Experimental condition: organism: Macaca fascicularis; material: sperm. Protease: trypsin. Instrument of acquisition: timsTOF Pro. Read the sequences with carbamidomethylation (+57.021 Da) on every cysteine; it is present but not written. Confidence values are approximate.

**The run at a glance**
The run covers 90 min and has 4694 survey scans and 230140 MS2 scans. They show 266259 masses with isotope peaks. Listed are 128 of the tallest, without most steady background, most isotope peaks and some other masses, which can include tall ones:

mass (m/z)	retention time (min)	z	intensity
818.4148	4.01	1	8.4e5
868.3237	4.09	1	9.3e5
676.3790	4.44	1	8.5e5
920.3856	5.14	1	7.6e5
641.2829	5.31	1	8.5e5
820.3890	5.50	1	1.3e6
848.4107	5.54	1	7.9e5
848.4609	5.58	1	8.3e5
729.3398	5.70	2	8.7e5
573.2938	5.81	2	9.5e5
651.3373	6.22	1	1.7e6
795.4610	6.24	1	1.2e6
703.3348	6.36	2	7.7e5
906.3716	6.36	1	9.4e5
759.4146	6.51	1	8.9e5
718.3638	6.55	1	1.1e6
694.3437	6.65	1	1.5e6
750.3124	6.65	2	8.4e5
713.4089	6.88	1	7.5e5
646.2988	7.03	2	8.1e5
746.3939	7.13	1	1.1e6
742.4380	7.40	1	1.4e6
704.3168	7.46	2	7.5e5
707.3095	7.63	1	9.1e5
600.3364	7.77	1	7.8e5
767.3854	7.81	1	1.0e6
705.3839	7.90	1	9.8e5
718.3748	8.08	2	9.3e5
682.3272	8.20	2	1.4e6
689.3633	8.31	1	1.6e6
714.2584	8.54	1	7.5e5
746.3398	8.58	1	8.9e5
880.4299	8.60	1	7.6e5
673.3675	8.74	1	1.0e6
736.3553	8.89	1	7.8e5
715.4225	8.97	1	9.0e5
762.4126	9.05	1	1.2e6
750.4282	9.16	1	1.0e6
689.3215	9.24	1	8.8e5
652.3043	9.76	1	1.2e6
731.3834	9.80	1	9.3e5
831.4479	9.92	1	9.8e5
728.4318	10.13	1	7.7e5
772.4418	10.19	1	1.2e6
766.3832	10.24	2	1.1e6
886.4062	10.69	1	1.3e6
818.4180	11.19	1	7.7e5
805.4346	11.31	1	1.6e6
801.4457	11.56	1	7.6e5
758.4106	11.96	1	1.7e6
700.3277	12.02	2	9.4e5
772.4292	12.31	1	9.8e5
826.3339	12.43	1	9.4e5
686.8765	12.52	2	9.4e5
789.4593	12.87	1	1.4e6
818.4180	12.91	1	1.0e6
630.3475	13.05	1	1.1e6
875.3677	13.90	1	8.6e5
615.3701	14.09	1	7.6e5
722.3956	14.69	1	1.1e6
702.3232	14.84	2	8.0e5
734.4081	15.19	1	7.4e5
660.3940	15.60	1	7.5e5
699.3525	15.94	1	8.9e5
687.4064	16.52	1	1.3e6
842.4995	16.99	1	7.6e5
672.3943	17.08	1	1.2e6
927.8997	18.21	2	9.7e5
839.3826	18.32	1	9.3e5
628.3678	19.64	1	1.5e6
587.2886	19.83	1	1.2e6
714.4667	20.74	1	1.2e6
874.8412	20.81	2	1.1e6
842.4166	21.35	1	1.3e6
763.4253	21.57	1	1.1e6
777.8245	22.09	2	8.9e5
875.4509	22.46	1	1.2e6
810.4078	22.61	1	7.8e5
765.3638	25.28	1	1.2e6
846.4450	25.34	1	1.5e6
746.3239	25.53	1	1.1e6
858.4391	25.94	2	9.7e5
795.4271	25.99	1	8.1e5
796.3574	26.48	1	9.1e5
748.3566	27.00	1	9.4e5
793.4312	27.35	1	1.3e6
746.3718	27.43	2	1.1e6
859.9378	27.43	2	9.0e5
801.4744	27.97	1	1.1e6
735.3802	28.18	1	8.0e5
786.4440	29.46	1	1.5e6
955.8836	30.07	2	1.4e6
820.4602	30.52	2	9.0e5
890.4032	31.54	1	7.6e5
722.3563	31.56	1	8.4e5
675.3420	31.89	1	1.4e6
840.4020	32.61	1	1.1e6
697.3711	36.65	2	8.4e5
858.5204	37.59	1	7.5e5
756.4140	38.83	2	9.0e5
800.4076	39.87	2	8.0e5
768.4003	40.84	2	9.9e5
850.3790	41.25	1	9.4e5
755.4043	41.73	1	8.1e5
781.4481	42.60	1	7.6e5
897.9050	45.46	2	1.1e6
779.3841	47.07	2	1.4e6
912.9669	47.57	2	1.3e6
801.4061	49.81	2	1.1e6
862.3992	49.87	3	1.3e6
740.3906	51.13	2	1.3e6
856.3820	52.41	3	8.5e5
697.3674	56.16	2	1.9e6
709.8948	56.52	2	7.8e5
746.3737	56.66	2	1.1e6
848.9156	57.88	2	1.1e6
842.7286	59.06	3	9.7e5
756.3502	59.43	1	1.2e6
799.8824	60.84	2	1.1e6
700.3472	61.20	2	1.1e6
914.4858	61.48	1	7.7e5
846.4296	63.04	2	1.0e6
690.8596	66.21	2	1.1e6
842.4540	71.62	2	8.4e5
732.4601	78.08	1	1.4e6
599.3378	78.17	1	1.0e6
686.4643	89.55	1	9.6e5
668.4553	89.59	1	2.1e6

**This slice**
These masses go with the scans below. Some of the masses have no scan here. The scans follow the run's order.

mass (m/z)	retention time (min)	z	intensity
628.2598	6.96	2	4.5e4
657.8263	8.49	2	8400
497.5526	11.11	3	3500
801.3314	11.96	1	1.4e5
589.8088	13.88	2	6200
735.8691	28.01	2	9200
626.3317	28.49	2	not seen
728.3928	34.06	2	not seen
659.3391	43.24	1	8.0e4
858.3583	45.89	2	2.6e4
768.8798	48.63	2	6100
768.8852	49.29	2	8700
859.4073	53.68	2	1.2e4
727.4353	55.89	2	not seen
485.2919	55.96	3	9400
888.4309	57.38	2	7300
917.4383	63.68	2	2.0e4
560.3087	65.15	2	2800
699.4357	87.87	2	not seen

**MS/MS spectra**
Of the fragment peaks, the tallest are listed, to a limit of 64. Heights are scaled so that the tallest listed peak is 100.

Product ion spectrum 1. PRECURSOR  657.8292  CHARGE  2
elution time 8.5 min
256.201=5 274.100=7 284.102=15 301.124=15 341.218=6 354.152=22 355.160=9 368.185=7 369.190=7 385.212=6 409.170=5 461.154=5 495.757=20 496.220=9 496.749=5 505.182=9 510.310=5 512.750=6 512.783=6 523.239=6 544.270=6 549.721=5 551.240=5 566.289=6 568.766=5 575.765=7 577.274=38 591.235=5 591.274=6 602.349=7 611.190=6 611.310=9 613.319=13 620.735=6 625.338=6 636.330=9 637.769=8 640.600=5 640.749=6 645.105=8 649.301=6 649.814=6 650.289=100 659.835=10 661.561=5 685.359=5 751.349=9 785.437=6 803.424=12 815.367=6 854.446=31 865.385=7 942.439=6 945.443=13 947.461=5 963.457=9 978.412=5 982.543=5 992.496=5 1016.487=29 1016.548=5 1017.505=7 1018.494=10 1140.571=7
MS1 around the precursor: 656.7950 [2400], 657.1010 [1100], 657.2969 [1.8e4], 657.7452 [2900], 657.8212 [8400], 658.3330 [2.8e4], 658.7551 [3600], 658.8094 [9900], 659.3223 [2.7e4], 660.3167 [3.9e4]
Peak assignments: none
Matches: not identified

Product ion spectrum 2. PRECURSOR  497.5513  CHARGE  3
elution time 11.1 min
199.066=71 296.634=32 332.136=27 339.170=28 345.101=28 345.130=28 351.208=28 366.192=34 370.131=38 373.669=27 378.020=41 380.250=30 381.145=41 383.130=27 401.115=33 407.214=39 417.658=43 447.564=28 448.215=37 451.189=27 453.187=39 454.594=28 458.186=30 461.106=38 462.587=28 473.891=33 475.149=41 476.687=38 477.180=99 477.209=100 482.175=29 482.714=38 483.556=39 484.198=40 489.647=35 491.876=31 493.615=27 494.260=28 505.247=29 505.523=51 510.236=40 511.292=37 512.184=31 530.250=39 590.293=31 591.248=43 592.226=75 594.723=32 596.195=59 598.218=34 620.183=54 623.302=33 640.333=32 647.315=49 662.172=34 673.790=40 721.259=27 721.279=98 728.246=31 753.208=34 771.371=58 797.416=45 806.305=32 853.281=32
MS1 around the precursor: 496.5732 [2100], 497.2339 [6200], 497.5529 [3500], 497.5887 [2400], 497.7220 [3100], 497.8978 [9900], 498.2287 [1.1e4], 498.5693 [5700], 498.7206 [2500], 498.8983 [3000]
Peak assignments:
511.292 y(4)+
640.333 y(5)+
771.371 y(6)+
339.170 b(3)-H2O+
477.209 b(4)-NH3+
591.248 b(5)-H2O+
592.226 b(5)-NH3+
417.658 b(7)-NH3++
482.175 b(8)-NH3++
491.876 precursor-NH3+++
Matches:
1) QDIHDE[Dehydrated]MENHLK | 0.15
2) QDIHD[Dehydrated]EMENHLK | 0.10
3) QD[Dehydrated]IHDEMENHLK | 0.10
4) another sequence or form | 0.65
The peaks do not settle the modification site.

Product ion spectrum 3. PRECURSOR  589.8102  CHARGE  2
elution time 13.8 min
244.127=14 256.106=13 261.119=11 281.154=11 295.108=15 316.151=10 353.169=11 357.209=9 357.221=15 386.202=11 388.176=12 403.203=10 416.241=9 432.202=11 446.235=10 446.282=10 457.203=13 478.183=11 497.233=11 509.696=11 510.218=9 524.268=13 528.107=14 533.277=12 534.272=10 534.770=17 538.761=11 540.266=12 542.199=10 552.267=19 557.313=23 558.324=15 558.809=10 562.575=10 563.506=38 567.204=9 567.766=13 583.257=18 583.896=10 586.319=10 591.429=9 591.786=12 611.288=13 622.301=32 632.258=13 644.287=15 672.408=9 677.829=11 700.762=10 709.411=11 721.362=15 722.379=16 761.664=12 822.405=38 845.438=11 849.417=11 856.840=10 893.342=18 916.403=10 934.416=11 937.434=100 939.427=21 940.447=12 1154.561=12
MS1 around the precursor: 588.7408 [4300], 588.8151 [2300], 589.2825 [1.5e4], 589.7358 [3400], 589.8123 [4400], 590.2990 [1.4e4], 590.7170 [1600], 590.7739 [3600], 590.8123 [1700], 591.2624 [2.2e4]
Peak assignments:
622.301 y(5)+
721.362 y(6)+
822.405 y(7)+
937.434 y(8)+
533.277 y(9)++
357.209 b(3)+
557.313 b(5)+
261.119 y(2)-NH3+
403.203 y(7)-NH3++
524.268 y(9)-H2O++
Matches:
1) LKDTVICAMK | 0.99

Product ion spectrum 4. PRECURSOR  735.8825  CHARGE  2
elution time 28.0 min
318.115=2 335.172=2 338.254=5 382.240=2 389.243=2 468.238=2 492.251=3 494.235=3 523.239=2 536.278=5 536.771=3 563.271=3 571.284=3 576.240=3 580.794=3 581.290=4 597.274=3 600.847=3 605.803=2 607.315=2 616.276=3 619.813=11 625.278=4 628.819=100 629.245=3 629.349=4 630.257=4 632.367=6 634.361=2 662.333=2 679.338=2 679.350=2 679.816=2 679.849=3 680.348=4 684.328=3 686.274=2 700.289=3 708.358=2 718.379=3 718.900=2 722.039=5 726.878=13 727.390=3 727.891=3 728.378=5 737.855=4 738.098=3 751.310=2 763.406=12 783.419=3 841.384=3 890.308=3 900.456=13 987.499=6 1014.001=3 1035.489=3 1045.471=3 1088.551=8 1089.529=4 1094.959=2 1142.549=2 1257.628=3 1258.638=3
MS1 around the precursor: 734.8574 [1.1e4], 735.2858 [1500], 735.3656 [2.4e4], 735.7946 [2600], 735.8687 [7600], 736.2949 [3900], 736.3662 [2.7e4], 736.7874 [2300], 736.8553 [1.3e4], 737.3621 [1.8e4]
Peak assignments:
389.243 y(3)+
632.367 y(6)+
763.406 y(7)+
900.456 y(8)+
987.499 y(9)+
1088.551 y(10)+
628.819 y(12)++
679.350 y(13)++
708.358 b(7)+
1142.549 y(11)-NH3+
571.284 y(11)-H2O++
619.813 y(12)-H2O++
726.878 precursor-H2O++
727.390 precursor-NH3++
679.849 y(13)++ isotope
680.348 y(13)++ 2nd isotope
727.891 precursor-NH3++ isotope
Matches:
1) LTPATSHMGSVTIR | 0.99

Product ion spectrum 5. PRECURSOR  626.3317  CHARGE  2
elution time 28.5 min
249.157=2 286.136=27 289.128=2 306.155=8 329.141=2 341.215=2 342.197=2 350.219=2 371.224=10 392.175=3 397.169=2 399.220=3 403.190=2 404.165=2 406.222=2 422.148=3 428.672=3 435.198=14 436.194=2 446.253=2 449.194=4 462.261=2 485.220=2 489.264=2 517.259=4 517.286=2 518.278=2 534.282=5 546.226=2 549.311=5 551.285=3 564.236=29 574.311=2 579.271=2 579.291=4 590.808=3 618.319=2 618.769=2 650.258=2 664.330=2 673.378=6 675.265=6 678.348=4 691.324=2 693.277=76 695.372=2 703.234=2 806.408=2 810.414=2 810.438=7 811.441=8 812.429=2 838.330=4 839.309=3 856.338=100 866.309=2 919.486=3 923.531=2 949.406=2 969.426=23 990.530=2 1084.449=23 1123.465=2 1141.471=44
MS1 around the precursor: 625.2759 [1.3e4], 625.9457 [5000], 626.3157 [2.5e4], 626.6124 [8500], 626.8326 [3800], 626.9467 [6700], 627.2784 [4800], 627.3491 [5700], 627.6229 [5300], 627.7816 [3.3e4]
Peak assignments:
446.253 y(4)+
574.311 y(5)+
673.378 y(6)+
810.438 y(7)+
923.531 y(8)+
462.261 y(8)++
590.808 y(10)++
329.141 b(3)+
579.291 b(5)+
678.348 b(6)+
806.408 b(7)+
919.486 b(8)+
990.530 b(9)+
517.286 y(9)-H2O++
551.285 a(5)+
Matches:
1) AEQLHVQLADK | 0.90

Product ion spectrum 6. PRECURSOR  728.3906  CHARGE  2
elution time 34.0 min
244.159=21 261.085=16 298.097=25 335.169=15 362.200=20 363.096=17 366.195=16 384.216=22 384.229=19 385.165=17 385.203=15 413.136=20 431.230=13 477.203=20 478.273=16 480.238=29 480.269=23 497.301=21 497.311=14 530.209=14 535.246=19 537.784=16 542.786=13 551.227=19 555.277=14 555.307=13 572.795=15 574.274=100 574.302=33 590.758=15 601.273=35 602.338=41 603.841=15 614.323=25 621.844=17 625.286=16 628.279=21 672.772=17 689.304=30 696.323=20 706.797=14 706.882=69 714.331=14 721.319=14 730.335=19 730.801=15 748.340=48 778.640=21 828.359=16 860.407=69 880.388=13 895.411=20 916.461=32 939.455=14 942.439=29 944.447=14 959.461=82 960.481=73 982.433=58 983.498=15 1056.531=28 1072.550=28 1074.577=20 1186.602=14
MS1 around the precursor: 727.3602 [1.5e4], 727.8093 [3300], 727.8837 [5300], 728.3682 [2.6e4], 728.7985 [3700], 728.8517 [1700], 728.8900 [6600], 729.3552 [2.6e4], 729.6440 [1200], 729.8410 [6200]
Peak assignments:
362.200 y(4)+
574.274 y(6)+
689.304 y(7)+
860.407 y(8)+
959.461 y(9)+
480.238 y(9)++
1072.550 y(10)+
1186.602 y(11)+
384.229 b(4)+
497.311 b(5)+
942.439 y(9)-NH3+
480.269 b(5)-NH3+
574.302 b(11)-H2O++
Matches:
1) GIVNIVK[Carbamyl]DPDASGK | 0.90

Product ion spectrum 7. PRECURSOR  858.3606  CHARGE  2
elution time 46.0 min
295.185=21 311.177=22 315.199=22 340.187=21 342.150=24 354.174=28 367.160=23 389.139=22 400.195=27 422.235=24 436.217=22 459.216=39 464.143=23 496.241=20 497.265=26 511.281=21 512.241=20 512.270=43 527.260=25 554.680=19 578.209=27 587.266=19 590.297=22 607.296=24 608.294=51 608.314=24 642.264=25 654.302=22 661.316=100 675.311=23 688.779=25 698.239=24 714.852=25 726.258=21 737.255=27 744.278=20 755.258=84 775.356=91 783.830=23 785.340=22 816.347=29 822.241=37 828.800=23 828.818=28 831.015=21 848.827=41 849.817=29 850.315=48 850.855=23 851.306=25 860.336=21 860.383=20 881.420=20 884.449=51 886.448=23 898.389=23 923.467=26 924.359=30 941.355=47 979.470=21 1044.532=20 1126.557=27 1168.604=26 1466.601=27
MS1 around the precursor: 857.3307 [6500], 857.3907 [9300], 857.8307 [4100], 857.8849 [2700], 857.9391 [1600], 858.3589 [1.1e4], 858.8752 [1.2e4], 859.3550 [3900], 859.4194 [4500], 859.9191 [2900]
Peak assignments:
661.316 y(6)+
775.356 y(7)+
464.143 b(4)+
755.258 b(6)+
941.355 b(8)+
Matches:
1) SCESQYSVNPELATM | 0.75
2) another sequence or form | 0.25

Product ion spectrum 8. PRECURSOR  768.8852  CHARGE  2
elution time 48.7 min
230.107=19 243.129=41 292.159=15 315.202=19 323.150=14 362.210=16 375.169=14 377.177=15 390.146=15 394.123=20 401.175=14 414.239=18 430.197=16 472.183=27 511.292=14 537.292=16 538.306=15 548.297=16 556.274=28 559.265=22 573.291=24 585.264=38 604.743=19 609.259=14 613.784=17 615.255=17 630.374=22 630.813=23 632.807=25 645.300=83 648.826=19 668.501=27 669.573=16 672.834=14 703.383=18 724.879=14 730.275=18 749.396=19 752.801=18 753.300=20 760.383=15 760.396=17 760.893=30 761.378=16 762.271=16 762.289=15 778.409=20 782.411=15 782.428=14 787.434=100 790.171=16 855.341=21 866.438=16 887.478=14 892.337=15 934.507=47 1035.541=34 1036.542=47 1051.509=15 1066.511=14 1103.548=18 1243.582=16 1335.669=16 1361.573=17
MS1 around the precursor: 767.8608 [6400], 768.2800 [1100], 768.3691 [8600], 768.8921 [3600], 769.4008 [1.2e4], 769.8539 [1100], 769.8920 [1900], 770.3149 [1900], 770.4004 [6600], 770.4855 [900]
Peak assignments:
787.434 y(7)+
934.507 y(8)+
1035.541 y(9)+
243.129 b(2)+
585.264 b(5)-H2O+
760.383 precursor-NH3++
Matches:
1) LEMQTFGTNNLLR | 0.70
2) another sequence or form | 0.30

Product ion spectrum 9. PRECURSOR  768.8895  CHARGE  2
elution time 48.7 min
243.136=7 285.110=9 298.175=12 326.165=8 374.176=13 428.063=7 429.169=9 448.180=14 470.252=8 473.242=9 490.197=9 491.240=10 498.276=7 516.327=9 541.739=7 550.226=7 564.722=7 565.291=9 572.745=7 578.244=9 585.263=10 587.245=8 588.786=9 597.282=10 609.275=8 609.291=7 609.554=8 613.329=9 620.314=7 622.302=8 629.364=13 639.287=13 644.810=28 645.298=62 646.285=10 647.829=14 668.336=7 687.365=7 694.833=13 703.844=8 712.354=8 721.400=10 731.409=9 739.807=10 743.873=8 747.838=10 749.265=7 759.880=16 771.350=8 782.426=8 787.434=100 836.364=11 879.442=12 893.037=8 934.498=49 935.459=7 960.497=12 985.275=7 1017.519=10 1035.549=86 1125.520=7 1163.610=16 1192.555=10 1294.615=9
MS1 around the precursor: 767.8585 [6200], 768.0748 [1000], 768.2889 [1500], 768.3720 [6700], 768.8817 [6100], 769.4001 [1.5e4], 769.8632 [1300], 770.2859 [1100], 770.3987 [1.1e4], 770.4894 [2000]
Peak assignments:
629.364 y(5)+
787.434 y(7)+
934.498 y(8)+
1035.549 y(9)+
1163.610 y(10)+
647.829 y(11)++
712.354 y(12)++
243.136 b(2)+
374.176 b(3)+
703.844 y(12)-NH3++
585.263 b(5)-H2O+
759.880 precursor-H2O++
490.197 int(EMQT)
Matches:
1) LEMQTFGTNNLLR | 0.99

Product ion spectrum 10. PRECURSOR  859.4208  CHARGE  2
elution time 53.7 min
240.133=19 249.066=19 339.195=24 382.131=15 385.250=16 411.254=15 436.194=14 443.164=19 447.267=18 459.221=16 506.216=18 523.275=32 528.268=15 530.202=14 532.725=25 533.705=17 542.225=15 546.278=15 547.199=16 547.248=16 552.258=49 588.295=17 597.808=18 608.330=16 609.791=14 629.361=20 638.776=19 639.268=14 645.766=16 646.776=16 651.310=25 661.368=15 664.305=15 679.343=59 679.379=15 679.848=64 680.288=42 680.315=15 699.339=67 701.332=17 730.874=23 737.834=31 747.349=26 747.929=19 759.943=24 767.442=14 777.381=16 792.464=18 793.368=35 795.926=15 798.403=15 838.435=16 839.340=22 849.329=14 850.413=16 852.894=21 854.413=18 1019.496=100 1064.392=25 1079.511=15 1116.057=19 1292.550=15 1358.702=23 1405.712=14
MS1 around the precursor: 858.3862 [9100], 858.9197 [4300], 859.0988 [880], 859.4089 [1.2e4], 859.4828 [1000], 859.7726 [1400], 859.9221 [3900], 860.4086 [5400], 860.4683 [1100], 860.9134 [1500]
Peak assignments:
552.258 y(4)+
680.315 y(5)+
1019.496 y(8)+
679.343 y(11)++
699.339 b(6)+
850.413 precursor-H2O++
339.195 int(IPQ)
679.848 y(11)++ isotope
Matches:
1) SCIPQIPEIQKEEF | 0.55
2) another sequence or form | 0.45

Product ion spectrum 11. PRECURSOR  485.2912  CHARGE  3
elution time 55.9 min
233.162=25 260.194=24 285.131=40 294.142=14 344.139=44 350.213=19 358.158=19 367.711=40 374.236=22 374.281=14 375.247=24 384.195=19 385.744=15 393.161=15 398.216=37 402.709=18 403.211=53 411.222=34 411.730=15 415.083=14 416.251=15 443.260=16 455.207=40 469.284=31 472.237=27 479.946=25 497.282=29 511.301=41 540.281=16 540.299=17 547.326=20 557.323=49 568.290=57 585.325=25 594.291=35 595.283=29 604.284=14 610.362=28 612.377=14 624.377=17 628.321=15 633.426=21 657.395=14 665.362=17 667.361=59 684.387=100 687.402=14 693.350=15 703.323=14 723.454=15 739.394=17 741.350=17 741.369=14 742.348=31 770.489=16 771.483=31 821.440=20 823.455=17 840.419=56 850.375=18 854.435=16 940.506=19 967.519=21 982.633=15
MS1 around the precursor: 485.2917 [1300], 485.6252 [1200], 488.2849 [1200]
Peak assignments:
260.194 y(2)+
633.426 y(5)+
770.489 y(6)+
385.744 y(6)++
982.633 y(8)+
472.237 b(4)+
585.325 b(5)+
684.387 b(6)+
821.440 b(7)+
411.222 b(7)++
547.326 y(9)-H2O++
455.207 b(4)-NH3+
568.290 b(5)-NH3+
667.361 b(6)-NH3+
402.709 b(7)-NH3++
557.323 a(5)+
344.139 int(VDE)
350.213 int(LVH)
358.158 int(DEL)
398.216 int(HFL)
497.282 int(LVHF)
511.301 int(HFLL)
Matches:
1) KVDELVHFLLLK | 0.90

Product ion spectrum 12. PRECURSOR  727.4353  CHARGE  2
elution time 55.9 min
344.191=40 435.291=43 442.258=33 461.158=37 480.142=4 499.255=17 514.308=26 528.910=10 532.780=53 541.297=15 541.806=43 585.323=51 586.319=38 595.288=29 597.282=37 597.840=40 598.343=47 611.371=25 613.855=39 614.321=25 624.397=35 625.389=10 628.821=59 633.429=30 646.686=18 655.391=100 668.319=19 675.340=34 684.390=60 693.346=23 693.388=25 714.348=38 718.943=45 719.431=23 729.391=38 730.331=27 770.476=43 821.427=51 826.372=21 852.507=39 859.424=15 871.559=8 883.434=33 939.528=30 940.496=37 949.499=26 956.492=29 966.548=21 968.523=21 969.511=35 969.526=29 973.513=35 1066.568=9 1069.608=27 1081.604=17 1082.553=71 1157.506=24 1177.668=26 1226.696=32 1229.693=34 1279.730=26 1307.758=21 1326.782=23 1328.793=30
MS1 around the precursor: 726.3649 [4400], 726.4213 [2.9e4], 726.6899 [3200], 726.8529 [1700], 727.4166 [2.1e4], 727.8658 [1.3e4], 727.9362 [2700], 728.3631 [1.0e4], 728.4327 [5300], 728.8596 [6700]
The same neutral mass as scan 11, in a different charge state and at about the same time. Recurring here: scan 11's b(5)+, b(6)+, y(5)+ and y(6)+.
Peak assignments:
633.429 y(5)+
770.476 y(6)+
435.291 y(7)++
1226.696 y(10)+
613.855 y(10)++
585.323 b(5)+
684.390 b(6)+
968.523 b(8)+
1081.604 b(9)+
541.297 b(9)++
597.840 b(10)++
1307.758 b(11)+
532.780 b(9)-NH3++
1177.668 b(10)-NH3+
718.943 precursor-NH3++
598.343 b(10)++ isotope
Matches:
1) KVDELVHFLLLK | 0.95

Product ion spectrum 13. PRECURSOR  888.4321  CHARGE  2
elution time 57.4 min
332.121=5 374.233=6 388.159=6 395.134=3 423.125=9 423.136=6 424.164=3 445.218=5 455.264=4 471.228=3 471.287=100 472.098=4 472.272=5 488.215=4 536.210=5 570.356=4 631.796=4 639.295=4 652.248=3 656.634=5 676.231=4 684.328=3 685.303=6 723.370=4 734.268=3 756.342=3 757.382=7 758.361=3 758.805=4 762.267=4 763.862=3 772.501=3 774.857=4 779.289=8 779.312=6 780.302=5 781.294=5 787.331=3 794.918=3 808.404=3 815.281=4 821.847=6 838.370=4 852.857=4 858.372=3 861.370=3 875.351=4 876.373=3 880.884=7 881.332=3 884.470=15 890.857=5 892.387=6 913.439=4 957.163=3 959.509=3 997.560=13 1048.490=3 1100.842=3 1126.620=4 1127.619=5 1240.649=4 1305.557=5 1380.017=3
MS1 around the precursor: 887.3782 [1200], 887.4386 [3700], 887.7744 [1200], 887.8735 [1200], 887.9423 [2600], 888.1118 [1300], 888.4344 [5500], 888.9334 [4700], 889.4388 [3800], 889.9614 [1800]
Peak assignments:
374.233 y(3)+
471.287 y(4)+
570.356 y(5)+
884.470 y(8)+
997.560 y(9)+
1126.620 y(10)+
1240.649 y(11)+
757.382 y(13)++
423.136 b(3)+
536.210 b(4)+
779.312 b(6)+
892.387 b(7)+
1305.557 b(11)+
762.267 b(6)-NH3+
875.351 b(7)-NH3+
395.134 a(3)+
388.159 int(CLN)
1127.619 y(10)+ isotope
Matches:
1) DFCLNEINEAVPQVK | 0.99

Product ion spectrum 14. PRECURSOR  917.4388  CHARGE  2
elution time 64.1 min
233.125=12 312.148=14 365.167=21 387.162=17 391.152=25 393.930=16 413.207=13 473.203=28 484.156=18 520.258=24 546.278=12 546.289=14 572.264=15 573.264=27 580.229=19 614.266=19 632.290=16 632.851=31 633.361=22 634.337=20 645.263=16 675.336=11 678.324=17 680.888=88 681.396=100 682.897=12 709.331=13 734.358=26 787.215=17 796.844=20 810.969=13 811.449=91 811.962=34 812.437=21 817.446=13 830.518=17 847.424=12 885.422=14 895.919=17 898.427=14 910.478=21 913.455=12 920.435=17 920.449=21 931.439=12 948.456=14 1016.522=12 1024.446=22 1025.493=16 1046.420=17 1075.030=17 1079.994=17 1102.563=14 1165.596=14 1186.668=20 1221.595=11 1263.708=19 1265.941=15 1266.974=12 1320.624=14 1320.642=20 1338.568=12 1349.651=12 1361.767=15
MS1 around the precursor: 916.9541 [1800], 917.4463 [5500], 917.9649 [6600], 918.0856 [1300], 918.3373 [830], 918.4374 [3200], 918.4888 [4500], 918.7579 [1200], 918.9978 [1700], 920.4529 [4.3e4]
Peak assignments:
546.289 y(4)+
675.336 y(5)+
1016.522 y(8)+
1349.651 y(11)+
614.266 b(5)+
931.439 b(8)+
885.422 y(7)-H2O+
913.455 b(8)-H2O+
Matches:
1) LDQQEFGLDLEELER | 0.90

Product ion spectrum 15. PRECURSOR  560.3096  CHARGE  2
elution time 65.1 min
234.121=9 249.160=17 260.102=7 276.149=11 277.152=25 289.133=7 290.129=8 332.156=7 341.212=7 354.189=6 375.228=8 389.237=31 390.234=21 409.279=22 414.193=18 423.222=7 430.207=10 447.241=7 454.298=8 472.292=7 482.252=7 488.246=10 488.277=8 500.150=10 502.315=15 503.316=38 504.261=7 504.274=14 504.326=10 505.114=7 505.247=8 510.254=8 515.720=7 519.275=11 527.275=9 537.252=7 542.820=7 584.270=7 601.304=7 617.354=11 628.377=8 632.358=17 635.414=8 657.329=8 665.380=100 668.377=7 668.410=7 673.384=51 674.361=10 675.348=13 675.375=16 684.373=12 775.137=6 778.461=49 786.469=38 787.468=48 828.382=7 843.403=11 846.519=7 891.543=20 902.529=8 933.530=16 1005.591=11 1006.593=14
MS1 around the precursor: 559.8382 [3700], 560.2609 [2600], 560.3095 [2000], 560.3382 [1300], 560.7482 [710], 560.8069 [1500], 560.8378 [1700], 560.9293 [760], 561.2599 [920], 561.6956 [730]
Peak assignments:
375.228 y(3)+
673.384 y(6)+
786.469 y(7)+
933.530 y(8)+
447.241 b(3)+
674.361 b(5)+
657.329 b(5)-NH3+
843.403 b(7)-NH3+
Matches:
1) WFINIADIK | 0.99

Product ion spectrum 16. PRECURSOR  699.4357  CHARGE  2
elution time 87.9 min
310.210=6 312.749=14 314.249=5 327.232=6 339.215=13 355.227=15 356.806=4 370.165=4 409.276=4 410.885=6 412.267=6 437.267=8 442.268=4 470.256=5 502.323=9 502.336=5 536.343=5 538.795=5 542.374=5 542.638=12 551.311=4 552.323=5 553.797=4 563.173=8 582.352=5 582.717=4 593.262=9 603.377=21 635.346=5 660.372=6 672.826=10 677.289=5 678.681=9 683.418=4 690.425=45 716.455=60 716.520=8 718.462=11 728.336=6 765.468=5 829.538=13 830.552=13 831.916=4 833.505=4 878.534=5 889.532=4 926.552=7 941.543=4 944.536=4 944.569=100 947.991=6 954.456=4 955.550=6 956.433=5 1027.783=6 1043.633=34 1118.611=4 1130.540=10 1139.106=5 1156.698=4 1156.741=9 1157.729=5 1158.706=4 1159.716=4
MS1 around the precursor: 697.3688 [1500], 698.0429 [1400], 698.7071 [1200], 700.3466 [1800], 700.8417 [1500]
Peak assignments:
502.336 y(4)+
603.377 y(5)+
716.455 y(6)+
829.538 y(7)+
944.569 y(8)+
1043.633 y(9)+
1156.741 y(10)+
355.227 b(3)+
926.552 y(8)-H2O+
437.267 b(4)-NH3+
551.311 b(5)-H2O+
878.534 b(8)-H2O+
327.232 a(3)+
690.425 precursor-H2O++
Matches:
1) QLLVDILTTIIR | 0.99

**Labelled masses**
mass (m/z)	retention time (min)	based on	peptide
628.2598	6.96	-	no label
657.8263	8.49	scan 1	no label
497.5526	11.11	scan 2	QDIHDE[Dehydrated]MENHLK (only a guess)
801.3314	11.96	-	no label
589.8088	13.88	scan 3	LKDTVICAMK
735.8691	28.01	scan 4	LTPATSHMGSVTIR
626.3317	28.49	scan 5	AEQLHVQLADK
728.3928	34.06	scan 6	GIVNIVK[Carbamyl]DPDASGK
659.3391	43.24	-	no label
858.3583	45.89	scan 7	SCESQYSVNPELATM (uncertain)
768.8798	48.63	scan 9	LEMQTFGTNNLLR
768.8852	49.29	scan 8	LEMQTFGTNNLLR (uncertain)
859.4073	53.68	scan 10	SCIPQIPEIQKEEF (uncertain)
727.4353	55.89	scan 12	KVDELVHFLLLK
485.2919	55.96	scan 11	KVDELVHFLLLK
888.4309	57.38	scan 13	DFCLNEINEAVPQVK
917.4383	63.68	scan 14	LDQQEFGLDLEELER
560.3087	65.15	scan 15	WFINIADIK
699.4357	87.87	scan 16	QLLVDILTTIIR